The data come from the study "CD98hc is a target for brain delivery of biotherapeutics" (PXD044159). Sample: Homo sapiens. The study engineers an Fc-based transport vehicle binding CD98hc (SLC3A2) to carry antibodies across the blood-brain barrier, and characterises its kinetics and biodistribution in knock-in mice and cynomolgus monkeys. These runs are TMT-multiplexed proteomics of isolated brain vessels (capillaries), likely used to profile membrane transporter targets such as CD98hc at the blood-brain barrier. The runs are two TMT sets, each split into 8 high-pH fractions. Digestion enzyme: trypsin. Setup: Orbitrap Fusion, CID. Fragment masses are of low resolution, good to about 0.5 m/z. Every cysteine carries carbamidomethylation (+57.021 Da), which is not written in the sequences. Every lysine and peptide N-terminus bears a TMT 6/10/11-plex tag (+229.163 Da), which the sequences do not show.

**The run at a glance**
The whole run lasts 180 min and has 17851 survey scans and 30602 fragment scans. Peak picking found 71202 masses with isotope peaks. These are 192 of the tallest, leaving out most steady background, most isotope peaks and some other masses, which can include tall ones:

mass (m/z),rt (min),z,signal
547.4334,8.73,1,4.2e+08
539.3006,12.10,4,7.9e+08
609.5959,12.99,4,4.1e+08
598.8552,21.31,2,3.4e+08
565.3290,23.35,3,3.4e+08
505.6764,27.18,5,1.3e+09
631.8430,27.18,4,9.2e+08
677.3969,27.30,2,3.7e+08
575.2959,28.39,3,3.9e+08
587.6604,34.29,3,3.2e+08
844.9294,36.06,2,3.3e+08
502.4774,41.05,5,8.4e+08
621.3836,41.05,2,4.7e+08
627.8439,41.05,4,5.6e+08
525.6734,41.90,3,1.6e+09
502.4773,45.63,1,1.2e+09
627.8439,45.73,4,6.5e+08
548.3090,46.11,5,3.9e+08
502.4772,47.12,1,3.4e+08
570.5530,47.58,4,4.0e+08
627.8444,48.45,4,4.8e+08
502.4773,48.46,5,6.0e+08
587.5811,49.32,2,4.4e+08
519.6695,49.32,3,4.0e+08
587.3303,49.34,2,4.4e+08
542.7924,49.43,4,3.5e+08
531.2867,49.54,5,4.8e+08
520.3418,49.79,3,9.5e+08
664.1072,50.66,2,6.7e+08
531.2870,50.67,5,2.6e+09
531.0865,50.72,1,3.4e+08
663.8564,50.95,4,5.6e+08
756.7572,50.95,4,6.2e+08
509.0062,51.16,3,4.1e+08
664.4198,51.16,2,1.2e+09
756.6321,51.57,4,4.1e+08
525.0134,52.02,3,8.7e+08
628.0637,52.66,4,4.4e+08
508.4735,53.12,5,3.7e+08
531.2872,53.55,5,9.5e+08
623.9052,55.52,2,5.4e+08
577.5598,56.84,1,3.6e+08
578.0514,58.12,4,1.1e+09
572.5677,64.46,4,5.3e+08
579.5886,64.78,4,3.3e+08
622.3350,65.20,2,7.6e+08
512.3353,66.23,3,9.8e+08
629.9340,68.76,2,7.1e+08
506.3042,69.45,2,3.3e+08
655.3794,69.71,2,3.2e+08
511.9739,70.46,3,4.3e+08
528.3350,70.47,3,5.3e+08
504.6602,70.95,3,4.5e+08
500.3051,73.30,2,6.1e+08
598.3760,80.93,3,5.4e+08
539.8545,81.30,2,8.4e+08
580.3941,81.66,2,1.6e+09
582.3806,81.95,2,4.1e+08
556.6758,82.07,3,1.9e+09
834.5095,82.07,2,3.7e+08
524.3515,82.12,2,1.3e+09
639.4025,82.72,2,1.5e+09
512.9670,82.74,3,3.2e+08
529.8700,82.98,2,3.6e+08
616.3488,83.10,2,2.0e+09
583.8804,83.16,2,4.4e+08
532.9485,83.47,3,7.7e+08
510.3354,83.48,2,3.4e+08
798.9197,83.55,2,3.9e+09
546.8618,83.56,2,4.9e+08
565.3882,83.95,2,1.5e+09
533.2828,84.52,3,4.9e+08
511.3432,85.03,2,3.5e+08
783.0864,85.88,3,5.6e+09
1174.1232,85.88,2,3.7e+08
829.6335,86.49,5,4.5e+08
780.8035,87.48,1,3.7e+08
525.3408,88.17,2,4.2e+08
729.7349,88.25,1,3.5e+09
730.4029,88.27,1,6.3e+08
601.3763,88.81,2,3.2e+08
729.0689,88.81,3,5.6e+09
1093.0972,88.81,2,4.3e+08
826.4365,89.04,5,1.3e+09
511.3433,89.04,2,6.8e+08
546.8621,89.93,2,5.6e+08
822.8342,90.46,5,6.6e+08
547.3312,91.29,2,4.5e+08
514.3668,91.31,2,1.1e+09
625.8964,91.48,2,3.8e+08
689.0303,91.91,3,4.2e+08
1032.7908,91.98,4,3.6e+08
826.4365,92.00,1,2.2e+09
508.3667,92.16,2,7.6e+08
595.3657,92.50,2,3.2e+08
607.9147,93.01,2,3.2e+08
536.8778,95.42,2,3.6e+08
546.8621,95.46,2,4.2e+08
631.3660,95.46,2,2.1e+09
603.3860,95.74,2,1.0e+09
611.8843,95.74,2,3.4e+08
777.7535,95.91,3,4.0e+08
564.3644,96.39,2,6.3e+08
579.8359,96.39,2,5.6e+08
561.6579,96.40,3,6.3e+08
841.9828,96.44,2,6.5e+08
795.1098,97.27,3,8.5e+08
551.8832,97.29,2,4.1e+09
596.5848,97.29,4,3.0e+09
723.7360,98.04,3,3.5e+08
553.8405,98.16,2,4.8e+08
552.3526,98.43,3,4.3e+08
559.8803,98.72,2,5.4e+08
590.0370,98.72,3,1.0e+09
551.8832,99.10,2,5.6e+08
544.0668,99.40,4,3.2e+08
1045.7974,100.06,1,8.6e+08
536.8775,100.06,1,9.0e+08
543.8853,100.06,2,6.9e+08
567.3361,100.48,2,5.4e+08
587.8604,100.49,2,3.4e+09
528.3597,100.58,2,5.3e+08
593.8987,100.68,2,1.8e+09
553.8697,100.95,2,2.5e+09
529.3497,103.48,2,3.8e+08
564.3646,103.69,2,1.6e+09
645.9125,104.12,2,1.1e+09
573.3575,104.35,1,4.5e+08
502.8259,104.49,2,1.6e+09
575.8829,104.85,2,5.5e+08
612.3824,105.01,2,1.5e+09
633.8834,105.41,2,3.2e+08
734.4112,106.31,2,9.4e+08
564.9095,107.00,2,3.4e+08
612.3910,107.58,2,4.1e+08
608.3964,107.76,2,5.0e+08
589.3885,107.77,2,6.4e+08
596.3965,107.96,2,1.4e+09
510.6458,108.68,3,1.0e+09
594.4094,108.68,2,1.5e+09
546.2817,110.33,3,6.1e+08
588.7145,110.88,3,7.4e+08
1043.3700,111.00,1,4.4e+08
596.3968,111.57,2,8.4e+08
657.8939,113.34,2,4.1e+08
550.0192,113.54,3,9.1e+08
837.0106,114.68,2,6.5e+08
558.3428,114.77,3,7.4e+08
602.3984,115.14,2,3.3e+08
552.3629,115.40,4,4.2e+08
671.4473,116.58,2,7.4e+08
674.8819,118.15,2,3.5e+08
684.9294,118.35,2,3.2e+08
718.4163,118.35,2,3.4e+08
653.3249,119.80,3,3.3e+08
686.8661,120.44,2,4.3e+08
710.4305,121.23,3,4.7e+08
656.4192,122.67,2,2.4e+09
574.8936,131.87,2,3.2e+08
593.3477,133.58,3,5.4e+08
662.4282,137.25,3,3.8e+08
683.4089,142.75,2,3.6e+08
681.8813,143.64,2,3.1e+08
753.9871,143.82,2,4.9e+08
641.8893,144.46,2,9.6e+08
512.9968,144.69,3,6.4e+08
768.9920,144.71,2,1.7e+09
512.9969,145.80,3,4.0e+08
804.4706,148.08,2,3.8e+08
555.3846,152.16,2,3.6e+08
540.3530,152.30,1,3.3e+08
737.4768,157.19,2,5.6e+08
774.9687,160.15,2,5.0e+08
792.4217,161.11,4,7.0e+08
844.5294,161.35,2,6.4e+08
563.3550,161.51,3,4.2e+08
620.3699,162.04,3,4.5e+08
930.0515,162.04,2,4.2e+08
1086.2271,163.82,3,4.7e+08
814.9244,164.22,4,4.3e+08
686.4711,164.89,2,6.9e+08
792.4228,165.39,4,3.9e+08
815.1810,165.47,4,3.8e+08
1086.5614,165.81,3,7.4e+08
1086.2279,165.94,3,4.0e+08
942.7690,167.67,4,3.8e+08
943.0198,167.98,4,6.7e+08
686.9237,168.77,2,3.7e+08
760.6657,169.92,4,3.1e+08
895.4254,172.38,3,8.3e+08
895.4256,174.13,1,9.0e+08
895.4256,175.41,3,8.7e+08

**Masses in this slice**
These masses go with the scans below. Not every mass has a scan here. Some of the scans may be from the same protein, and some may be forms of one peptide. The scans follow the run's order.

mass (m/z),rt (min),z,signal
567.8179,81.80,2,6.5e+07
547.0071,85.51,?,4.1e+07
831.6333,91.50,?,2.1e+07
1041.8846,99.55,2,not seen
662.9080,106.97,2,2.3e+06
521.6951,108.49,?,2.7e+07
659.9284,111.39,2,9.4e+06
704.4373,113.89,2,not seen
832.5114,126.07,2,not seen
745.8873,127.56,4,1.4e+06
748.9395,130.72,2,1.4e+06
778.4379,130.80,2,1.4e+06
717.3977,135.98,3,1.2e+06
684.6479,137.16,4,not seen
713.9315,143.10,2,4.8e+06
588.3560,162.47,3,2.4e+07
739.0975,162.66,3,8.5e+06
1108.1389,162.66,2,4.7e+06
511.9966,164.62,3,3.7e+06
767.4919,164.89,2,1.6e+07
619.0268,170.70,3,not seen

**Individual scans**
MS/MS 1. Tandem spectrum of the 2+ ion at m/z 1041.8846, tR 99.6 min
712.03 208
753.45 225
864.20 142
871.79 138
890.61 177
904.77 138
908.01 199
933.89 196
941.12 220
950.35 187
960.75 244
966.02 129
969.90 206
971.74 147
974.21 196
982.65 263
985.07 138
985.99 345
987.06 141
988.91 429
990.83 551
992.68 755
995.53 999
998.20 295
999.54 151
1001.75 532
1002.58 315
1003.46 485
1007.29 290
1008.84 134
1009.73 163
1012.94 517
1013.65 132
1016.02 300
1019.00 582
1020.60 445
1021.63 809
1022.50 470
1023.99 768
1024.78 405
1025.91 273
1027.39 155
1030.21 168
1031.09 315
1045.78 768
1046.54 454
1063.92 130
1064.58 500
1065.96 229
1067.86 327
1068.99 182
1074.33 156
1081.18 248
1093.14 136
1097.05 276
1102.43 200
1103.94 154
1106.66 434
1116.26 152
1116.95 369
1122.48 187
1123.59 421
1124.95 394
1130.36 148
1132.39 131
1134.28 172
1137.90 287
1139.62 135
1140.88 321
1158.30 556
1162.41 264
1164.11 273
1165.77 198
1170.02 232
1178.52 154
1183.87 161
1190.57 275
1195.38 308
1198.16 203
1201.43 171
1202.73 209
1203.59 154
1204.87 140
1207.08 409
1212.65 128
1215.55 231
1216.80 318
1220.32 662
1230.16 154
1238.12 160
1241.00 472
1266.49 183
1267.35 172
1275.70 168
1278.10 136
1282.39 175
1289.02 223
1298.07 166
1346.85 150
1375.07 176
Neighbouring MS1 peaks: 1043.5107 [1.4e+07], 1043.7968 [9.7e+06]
Peptide: unassigned

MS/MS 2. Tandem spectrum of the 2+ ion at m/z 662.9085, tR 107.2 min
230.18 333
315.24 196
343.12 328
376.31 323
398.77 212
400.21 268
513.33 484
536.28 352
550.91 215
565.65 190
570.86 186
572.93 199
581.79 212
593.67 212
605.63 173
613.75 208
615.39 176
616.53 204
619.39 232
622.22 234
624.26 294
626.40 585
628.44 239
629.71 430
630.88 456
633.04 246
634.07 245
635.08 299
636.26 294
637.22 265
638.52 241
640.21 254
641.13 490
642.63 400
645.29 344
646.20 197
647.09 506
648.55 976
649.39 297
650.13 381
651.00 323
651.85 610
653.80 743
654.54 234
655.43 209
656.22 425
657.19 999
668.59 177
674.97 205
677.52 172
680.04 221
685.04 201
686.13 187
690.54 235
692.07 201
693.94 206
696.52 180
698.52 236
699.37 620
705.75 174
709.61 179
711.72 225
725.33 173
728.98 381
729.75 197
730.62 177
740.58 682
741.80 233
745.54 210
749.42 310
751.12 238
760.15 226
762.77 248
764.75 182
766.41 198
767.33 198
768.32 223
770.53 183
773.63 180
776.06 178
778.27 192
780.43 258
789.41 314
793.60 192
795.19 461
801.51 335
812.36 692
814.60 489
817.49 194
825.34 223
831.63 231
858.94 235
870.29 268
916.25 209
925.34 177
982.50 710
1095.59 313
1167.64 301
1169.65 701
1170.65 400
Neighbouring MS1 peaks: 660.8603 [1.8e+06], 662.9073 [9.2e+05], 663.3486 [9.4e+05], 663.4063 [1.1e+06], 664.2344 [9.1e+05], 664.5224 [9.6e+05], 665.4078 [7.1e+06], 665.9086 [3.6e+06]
Peptide: IGILYCK [99%]
Ions assigned:
376.31	y1
536.28	y2
699.37	y3
812.36	y4
982.50	y6
343.12	b1
400.21	b2
513.33	b3
626.40	b4
789.41	b5
315.24	a1
653.80	parent-H2O++

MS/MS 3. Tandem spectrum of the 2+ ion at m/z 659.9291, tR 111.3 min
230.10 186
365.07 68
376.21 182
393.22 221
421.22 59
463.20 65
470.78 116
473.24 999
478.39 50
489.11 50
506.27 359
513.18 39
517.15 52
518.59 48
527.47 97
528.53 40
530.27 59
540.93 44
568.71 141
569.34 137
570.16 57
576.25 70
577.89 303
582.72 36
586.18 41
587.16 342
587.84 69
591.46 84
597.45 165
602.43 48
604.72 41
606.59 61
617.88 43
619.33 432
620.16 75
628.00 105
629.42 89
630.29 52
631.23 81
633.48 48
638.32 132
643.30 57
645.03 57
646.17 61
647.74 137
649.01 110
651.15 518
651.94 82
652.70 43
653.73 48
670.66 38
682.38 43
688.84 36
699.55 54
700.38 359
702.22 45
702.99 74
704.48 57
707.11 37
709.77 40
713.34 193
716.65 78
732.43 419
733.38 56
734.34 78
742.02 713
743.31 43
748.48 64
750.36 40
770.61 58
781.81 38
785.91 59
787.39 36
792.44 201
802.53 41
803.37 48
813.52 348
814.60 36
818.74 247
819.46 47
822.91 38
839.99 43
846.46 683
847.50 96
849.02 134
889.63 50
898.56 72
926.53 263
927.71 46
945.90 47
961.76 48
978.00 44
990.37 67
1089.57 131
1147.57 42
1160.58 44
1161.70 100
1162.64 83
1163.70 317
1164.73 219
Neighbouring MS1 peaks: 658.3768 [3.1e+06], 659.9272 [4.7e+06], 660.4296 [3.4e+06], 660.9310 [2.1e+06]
Peptide: YLLLNPK [99%]
Ions assigned:
376.21	y1
473.24	y2
587.16	y3
700.38	y4
813.52	y5
926.53	y6
393.22	b1
506.27	b2
619.33	b3
732.43	b4
846.46	b5
569.34	y3-H2O
682.38	y4-H2O
591.46	a3
651.15	parent-H2O++
570.16	y3-H2O iso1
620.16	b3 iso1
733.38	b4 iso1
814.60	y5 iso1
847.50	b5 iso1
927.71	y6 iso1

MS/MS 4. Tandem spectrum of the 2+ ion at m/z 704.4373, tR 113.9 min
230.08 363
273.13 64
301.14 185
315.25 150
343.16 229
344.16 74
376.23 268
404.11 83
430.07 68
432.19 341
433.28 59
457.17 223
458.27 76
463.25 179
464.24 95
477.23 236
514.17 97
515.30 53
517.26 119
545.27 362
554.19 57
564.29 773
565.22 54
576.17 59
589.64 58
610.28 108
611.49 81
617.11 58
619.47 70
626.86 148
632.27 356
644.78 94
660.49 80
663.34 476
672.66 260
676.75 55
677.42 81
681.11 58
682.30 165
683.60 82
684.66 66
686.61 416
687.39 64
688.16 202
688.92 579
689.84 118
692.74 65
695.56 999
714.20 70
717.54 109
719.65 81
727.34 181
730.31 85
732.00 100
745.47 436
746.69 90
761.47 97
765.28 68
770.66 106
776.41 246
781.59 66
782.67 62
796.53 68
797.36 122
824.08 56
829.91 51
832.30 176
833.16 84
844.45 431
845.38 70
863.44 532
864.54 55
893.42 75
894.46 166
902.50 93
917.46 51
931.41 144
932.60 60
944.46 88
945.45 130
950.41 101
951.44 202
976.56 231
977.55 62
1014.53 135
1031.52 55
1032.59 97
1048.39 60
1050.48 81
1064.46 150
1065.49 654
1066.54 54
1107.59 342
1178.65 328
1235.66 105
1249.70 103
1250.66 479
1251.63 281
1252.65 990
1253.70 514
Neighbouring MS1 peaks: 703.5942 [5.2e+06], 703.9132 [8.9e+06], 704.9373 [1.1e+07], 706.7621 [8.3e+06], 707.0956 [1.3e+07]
Peptide: AMLSLVSTK [99%]
Ions assigned:
376.23	y1
477.23	y2
564.29	y3
663.34	y4
776.41	y5
863.44	y6
976.56	y7
1107.59	y8
554.19	y8++
301.14	b1
432.19	b2
545.27	b3
632.27	b4
745.47	b5
844.45	b6
931.41	b7
1032.59	b8
727.34	b5-H2O
1014.53	b8-H2O
273.13	a1
404.11	a2
517.26	a3
695.56	parent-H2O++
433.28	b2 iso1
565.22	y3 iso1
864.54	y6 iso1
932.60	b7 iso1
977.55	y7 iso1

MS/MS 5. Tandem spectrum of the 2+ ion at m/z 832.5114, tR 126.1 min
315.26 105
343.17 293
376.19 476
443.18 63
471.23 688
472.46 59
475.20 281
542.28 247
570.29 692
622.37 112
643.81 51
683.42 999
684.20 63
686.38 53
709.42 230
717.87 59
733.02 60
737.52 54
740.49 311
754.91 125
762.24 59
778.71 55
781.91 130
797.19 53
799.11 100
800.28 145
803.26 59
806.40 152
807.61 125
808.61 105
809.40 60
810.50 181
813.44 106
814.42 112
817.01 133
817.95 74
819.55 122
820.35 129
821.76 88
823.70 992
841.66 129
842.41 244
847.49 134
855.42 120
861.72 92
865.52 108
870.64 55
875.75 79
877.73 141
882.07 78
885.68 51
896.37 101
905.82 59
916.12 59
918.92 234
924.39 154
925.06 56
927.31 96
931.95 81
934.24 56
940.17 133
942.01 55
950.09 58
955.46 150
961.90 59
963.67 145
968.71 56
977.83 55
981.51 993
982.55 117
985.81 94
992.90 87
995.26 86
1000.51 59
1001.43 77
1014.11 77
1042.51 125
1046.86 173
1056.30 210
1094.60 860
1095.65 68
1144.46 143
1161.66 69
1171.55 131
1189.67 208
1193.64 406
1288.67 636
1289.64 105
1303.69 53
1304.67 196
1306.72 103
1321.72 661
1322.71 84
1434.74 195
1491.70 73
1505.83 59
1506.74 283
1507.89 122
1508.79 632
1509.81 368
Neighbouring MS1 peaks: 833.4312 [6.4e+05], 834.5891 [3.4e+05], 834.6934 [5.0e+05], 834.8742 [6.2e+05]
Peptide: LQVLGTNSFVK [99%]
Ions assigned:
376.19	y1
475.20	y2
622.37	y3
709.42	y4
924.39	y6
981.51	y7
1094.60	y8
1193.64	y9
1321.72	y10
343.17	b1
471.23	b2
570.29	b3
683.42	b4
740.49	b5
955.46	b7
1042.51	b8
1189.67	b9
1288.67	b10
806.40	y5-NH3
1303.69	y10-H2O
1304.67	y10-NH3
1171.55	b9-H2O
315.26	a1
443.18	a2
542.28	a3
813.44	a6
1161.66	a9
823.70	parent-H2O++
982.55	y7 iso1
1095.65	y8 iso1
1289.64	b10 iso1
1322.71	y10 iso1

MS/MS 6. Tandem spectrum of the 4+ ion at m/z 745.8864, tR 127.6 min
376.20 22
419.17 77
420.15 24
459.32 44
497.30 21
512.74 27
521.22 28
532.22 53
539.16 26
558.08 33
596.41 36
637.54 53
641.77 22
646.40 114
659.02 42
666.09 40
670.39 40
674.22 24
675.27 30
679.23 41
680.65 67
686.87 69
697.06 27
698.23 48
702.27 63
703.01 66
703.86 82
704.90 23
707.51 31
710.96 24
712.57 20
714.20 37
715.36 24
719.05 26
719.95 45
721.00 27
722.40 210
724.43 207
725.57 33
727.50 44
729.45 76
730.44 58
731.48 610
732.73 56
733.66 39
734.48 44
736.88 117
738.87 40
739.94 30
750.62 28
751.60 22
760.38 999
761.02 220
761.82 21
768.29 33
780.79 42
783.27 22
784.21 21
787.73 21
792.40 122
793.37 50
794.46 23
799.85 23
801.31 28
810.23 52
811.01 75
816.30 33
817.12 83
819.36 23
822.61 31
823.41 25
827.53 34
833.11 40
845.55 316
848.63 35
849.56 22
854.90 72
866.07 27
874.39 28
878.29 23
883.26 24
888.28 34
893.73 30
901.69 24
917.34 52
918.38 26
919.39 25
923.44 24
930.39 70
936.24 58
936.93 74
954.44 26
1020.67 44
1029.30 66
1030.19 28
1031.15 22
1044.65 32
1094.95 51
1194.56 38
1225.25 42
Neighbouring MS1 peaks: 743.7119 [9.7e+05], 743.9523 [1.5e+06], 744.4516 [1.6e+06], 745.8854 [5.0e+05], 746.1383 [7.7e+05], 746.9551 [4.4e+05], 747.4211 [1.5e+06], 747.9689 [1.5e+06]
Peptide: GPP[+15.9949]GRP[+15.9949]GLP[+15.9949]GADGLP[+15.9949]GPP[+15.9949]GTMLM[+15.9949]LPFR [55%]; alternatively GP[+15.9949]P[+15.9949]GRPGLP[+15.9949]GADGLP[+15.9949]GPP[+15.9949]GTMLM[+15.9949]LPFR [10%]; alternatively none of these [35%]
These differ only in where the modification sits.
Ions assigned for the first candidate:
419.17	y3
792.40	y6
923.44	y7
1194.56	y10
646.40	y11++
731.48	y13++
703.86	b13++
760.38	b14++
817.12	b15++
845.55	b16++
722.40	y13-H2O++
420.15	y3 iso1
793.37	y6 iso1

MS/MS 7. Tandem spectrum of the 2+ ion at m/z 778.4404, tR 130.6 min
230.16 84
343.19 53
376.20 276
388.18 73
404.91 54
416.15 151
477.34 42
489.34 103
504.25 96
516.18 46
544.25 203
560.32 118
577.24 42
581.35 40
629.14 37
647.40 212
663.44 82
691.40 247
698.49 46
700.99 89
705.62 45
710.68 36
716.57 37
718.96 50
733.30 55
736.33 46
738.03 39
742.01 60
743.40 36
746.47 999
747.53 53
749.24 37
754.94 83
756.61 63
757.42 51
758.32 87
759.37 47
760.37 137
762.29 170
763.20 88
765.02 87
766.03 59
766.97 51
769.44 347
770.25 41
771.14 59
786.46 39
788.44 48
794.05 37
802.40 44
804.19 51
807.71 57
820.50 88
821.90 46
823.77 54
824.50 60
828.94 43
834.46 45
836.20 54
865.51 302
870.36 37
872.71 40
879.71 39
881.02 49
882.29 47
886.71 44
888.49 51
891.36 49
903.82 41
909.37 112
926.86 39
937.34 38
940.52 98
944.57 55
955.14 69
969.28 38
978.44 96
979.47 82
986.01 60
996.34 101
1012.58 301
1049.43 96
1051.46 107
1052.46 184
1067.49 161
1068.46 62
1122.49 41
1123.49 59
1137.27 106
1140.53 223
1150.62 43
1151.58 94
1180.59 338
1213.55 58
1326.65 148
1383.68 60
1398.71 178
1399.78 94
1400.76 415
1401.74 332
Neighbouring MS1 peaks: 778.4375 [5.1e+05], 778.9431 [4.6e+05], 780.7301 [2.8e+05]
Peptide: WQFSMSAIK [99%]
Ions assigned:
376.20	y1
489.34	y2
560.32	y3
647.40	y4
865.51	y6
1012.58	y7
1140.53	y8
416.15	b1
544.25	b2
691.40	b3
909.37	b5
996.34	b6
1067.49	b7
1180.59	b8
1122.49	y8-H2O
1123.49	y8-NH3
891.36	b5-H2O
978.44	b6-H2O
1049.43	b7-H2O
388.18	a1
516.18	a2
663.44	a3
760.37	b4-H2O or y5-H2O
769.44	parent-H2O++
1068.46	b7 iso1

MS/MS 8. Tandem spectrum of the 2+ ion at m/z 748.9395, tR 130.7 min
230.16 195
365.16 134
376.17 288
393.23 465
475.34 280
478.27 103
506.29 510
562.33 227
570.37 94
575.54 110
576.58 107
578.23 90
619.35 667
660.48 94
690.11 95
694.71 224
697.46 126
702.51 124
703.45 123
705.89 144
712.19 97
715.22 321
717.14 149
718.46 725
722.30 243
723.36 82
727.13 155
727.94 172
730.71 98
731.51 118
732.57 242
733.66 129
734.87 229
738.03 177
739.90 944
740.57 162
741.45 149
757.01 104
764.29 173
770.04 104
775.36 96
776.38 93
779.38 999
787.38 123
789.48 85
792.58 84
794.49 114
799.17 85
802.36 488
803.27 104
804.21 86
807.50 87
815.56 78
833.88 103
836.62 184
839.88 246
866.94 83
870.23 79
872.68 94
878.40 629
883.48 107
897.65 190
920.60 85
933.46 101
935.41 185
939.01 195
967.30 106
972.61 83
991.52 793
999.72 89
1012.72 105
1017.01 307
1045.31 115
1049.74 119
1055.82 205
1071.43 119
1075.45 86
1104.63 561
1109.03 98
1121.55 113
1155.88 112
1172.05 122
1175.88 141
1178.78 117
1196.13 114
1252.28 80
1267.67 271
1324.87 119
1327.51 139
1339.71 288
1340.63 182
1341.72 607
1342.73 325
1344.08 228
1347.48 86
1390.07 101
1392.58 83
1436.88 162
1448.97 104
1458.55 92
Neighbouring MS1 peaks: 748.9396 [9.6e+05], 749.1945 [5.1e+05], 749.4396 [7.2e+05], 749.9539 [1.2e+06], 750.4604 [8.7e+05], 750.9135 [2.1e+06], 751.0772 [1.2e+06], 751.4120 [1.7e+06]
Peptide: YILVGCWK [99%]
Ions assigned:
376.17	y1
562.33	y2
722.30	y3
779.38	y4
878.40	y5
991.52	y6
1104.63	y7
393.23	b1
506.29	b2
619.35	b3
718.46	b4
775.36	b5
935.41	b6
1121.55	b7
365.16	a1
478.27	a2
739.90	parent-H2O++
723.36	y3 iso1

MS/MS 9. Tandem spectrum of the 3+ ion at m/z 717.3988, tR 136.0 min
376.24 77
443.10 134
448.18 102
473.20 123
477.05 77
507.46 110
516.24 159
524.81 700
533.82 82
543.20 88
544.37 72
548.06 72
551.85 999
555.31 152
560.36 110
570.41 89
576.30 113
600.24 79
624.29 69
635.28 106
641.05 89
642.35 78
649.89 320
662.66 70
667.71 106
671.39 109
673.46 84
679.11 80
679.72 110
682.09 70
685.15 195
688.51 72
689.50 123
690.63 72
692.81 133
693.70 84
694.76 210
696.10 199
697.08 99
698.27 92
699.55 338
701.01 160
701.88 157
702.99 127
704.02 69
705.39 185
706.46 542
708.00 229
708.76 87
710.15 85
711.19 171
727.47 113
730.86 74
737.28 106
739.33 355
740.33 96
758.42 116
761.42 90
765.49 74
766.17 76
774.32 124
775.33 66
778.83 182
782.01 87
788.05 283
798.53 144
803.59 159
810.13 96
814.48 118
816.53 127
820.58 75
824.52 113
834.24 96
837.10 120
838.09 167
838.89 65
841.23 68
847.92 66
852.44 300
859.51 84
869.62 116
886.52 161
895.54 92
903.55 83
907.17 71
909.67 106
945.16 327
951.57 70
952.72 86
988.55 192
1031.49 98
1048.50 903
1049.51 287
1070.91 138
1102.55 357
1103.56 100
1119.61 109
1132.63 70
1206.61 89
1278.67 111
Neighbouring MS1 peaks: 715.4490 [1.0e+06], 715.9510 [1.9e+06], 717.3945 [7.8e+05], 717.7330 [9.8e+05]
Peptide: LIVSSSSQAPVIYQWSR [99%]
Ions assigned:
448.18	y3
576.30	y4
739.33	y5
852.44	y6
951.57	y7
1048.50	y8
524.81	y8++
1119.61	y9
560.36	y9++
847.92	y15++
555.31	b3
642.35	b4
816.53	b6
903.55	b7
1031.49	b8
1102.55	b9
551.85	b9++
600.24	b10++
649.89	b11++
706.46	b12++
788.05	b13++
945.16	b15++
988.55	b16++
798.53	y14++ or b6-H2O
740.33	y5 iso1
1049.51	y8 iso1
1103.56	b9 iso1

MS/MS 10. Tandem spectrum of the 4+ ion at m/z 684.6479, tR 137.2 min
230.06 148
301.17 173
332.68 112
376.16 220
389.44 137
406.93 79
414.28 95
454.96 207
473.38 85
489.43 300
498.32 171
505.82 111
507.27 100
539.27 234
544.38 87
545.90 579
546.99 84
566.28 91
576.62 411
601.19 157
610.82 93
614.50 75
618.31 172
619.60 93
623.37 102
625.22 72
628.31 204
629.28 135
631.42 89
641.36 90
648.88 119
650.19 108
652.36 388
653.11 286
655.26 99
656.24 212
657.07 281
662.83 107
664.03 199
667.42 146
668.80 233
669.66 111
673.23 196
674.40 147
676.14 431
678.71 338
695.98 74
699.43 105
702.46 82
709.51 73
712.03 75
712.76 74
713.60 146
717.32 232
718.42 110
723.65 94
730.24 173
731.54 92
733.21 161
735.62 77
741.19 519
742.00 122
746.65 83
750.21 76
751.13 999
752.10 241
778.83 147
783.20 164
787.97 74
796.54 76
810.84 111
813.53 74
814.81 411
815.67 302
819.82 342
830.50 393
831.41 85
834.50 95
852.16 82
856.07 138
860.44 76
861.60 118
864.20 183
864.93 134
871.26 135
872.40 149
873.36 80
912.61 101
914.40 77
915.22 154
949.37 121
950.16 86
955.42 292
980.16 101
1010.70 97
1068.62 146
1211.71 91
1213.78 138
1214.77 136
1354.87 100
Peptide: EPAHLMSLFGGKPM[+15.9949]IIYK [99%]
Ions assigned:
376.16	y1
539.27	y2
652.36	y3
712.76	y8++
741.19	y9++
814.81	y10++
871.26	y11++
914.40	y12++
980.16	y13++
332.68	b4++
389.44	b5++
454.96	b6++
498.32	b7++
628.31	b9++
657.07	b10++
864.20	b12++
576.62	b12+++
912.61	y5 or b13++

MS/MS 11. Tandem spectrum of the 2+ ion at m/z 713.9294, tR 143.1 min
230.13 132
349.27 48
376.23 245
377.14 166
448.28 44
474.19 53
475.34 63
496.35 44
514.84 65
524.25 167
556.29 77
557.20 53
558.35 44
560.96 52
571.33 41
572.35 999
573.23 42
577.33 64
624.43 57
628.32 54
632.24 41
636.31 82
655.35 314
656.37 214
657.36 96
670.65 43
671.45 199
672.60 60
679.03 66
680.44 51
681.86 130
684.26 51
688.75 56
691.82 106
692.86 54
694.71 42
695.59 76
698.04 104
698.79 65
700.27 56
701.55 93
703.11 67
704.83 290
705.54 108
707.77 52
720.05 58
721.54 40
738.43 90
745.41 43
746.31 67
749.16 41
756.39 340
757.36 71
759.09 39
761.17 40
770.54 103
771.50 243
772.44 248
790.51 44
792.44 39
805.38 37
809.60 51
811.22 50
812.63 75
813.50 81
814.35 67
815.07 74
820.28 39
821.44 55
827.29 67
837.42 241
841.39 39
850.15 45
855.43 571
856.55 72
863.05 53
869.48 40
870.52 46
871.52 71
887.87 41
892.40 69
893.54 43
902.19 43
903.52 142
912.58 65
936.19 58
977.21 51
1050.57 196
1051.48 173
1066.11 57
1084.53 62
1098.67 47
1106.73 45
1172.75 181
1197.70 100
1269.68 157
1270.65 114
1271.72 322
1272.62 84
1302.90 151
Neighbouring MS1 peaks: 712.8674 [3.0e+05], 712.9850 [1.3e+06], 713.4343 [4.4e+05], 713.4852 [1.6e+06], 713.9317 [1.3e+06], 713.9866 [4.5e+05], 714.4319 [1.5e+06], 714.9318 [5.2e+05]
Peptide: FFMTVPVK [99%]
Ions assigned:
376.23	y1
475.34	y2
572.35	y3
671.45	y4
772.44	y5
903.52	y6
1050.57	y7
524.25	b2
655.35	b3
756.39	b4
855.43	b5
738.43	b4-H2O
837.42	b5-H2O
349.27	a1
496.35	a2
704.83	parent-H2O++
573.23	y3 iso1
672.60	y4 iso1
757.36	b4 iso1
856.55	b5 iso1

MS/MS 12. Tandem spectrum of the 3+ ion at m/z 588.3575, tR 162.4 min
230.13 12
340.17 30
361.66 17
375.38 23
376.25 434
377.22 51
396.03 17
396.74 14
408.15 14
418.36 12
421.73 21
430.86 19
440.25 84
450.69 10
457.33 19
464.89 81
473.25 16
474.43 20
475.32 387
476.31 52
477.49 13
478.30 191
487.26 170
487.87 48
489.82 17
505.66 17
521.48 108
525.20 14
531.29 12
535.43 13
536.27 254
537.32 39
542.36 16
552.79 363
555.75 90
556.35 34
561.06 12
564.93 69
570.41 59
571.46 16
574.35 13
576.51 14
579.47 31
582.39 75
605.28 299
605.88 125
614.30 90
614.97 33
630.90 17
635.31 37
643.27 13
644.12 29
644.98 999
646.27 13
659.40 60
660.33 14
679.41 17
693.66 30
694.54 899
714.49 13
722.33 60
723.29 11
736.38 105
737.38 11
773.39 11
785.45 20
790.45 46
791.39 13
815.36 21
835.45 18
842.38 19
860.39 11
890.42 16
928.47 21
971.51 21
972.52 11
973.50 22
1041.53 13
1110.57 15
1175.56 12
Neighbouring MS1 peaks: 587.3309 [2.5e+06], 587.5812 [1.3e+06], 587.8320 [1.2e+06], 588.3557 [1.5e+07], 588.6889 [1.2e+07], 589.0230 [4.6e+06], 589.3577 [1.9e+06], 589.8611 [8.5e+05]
Peptide: unassigned

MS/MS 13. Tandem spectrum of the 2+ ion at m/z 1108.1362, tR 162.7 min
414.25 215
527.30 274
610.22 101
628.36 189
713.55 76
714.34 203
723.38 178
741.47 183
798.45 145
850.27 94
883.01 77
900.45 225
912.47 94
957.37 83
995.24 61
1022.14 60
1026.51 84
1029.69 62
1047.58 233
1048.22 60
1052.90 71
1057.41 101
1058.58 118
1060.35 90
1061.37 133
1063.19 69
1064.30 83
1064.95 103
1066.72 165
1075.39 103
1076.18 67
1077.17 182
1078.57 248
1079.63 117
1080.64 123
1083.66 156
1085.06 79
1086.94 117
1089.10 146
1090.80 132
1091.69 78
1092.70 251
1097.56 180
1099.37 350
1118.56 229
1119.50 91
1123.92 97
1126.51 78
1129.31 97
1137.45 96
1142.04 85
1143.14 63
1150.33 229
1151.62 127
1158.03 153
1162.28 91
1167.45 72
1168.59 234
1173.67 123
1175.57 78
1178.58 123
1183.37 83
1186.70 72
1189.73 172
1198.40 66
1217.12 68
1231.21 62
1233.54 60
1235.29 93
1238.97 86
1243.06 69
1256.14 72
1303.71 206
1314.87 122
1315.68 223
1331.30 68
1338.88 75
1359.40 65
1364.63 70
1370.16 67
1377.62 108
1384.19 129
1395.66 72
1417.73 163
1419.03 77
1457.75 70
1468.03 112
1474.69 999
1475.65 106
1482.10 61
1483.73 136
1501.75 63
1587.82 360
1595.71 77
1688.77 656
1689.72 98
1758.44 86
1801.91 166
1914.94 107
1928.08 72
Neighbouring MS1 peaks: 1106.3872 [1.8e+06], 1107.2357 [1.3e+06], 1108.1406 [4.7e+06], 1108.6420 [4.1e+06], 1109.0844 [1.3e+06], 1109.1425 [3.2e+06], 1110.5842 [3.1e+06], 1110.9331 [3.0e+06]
Peptide: ALITLGNNAAFSVNQAIIR [99%]
Ions assigned:
714.34	y6
900.45	y8
1047.58	y9
1118.56	y10
1189.73	y11
1303.71	y12
1417.73	y13
1474.69	y14
1587.82	y15
1688.77	y16
1801.91	y17
1914.94	y18
414.25	b2
527.30	b3
628.36	b4
741.47	b5
798.45	b6
912.47	b7
1026.51	b8
1097.56	b9
1168.59	b10
1315.68	b11
1501.75	b13
1928.08	b17
1457.75	y14-NH3
723.38	b5-H2O
1080.64	b9-NH3
1151.62	b10-NH3
1483.73	b13-H2O
713.55	a5
1099.37	parent-H2O++
1119.50	y10 iso1
1475.65	y14 iso1
1689.72	y16 iso1

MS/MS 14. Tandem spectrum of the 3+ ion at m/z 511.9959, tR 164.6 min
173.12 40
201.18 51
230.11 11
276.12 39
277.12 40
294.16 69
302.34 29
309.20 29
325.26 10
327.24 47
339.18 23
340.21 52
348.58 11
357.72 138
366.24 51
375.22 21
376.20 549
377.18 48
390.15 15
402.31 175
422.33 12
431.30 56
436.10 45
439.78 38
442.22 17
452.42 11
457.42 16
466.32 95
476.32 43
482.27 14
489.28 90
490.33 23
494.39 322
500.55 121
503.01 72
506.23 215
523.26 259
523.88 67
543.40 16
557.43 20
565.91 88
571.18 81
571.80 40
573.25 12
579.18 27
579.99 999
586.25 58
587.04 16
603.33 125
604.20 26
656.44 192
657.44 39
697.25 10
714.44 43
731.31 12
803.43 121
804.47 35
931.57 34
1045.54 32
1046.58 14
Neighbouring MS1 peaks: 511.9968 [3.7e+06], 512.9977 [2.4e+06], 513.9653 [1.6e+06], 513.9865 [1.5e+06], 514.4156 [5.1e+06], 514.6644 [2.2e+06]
Peptide: VLTLFQNIK [99%]
Ions assigned:
376.20	y1
489.28	y2
603.33	y3
302.34	y3++
366.24	y4++
439.78	y5++
442.22	b2
656.44	b4
803.43	b5
402.31	b5++
931.57	b6
466.32	b6++
1045.54	b7
523.26	b7++
579.99	b8++
586.25	y3-NH3
506.23	parent-H2O+++
377.18	y1 iso1
490.33	y2 iso1
604.20	y3 iso1
657.44	b4 iso1
804.47	b5 iso1
1046.58	b7 iso1

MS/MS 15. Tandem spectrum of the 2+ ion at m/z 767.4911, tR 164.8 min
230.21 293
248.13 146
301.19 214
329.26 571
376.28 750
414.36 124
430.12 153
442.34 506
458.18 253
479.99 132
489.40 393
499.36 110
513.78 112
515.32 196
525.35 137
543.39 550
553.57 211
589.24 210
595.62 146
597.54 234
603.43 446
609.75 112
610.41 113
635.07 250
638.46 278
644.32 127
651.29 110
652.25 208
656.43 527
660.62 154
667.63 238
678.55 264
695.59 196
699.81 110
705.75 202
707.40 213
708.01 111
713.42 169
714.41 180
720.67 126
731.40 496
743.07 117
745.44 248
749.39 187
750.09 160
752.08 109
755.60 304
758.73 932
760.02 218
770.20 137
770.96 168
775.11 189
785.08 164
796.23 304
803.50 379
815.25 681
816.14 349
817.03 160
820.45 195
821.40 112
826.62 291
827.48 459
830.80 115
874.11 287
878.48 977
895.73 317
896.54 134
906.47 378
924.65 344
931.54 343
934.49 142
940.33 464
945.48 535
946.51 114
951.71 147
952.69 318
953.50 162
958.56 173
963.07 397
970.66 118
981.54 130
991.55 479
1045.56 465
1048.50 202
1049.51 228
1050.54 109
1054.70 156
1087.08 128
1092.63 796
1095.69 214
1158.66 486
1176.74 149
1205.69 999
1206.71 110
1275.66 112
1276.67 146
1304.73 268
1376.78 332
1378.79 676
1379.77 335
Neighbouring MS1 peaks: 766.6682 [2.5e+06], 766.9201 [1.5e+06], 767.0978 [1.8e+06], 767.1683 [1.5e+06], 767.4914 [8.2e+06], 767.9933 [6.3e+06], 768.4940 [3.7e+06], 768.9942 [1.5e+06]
The same neutral mass as scan 14, at another charge and at about the same time. The peaks in common include scan 14's b2, b4, b5, b6, b7, y1, y2 and y3.
Peptide: VLTLFQNIK [99%]
Ions assigned:
376.28	y1
489.40	y2
603.43	y3
731.40	y4
878.48	y5
991.55	y6
1092.63	y7
1205.69	y8
329.26	b1
442.34	b2
543.39	b3
656.43	b4
803.50	b5
931.54	b6
1045.56	b7
1158.66	b8
714.41	y4-NH3
525.35	b3-H2O
638.46	b4-H2O
301.19	a1
414.36	a2
515.32	a3
758.73	parent-H2O++
1206.71	y8 iso1

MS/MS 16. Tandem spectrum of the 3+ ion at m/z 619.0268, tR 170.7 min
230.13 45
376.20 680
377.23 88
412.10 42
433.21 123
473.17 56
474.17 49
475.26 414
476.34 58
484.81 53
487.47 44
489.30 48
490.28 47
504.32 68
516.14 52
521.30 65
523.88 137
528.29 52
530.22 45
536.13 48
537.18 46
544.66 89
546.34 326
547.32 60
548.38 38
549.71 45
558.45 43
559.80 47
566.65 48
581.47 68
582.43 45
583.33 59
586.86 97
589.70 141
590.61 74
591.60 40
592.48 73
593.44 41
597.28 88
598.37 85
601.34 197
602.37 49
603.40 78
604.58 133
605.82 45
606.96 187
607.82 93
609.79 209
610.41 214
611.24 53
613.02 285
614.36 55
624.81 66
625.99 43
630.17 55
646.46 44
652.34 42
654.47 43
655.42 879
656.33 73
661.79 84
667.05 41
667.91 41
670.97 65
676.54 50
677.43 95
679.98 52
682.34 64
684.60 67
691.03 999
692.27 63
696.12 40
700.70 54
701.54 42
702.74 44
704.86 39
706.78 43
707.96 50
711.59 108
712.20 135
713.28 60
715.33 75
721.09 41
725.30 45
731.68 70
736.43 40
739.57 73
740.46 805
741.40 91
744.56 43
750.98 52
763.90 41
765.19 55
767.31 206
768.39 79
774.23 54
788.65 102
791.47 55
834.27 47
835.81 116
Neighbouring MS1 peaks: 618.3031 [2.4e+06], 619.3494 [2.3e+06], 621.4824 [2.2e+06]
Peptide: FGSVFPSLNMAVK [99%]
Ions assigned:
376.20	y1
475.26	y2
546.34	y3
677.43	y4
791.47	y5
544.66	y8++
711.59	y11++
521.30	b3
767.31	b5
433.21	b6++
589.70	b9++
655.42	b10++
691.03	b11++
740.46	b12++
523.88	b8-H2O++
613.02	parent-H2O+++
547.32	y3 iso1
768.39	b5 iso1

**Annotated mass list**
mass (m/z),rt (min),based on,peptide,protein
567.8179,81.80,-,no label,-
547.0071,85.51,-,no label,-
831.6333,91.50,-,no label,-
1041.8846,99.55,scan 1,no label,-
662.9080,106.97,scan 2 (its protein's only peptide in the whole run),IGILYCK,SIPA1L2 (rests on one peptide)
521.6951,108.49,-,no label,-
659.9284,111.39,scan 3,YLLLNPK,TCERG1
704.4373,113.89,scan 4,AMLSLVSTK,PTPRG
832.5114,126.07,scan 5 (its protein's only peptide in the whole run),LQVLGTNSFVK,EFR3A (rests on one peptide)
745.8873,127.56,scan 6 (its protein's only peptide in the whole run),GPP[+15.9949]GRP[+15.9949]GLP[+15.9949]GADGLP[+15.9949]GPP[+15.9949]GTMLM[+15.9949]LPFR (uncertain),"COL5A1 (or a close relative), if the peptide is right (rests on one peptide)"
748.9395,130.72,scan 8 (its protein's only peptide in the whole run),YILVGCWK,ARFGEF3 (rests on one peptide)
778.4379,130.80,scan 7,WQFSMSAIK,TCERG1
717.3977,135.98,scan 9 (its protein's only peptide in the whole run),LIVSSSSQAPVIYQWSR,LGI3 (rests on one peptide)
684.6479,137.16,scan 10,EPAHLMSLFGGKPM[+15.9949]IIYK,GSN
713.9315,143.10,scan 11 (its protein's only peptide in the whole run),FFMTVPVK,DPP10 (rests on one peptide)
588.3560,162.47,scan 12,no label,-
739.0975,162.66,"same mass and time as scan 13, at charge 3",ALITLGNNAAFSVNQAIIR,ARMC10
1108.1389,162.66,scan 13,ALITLGNNAAFSVNQAIIR,ARMC10
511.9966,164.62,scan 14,VLTLFQNIK,ARMC10
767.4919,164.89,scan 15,VLTLFQNIK,ARMC10
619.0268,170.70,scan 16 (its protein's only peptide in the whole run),FGSVFPSLNMAVK,BIN3 (rests on one peptide)

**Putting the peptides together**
- Scans 3 and 7: 2 peptides of Transcription elongation regulator 1 (TCERG1, O14776). These scans cover residues 600-608 and 694-700 of its 1098 residues.
- Scans 13, 14 and 15: 2 peptides of Armadillo repeat-containing protein 10 (ARMC10, Q8N2F6). These scans cover residues 117-135 and 280-288 of its 343 residues.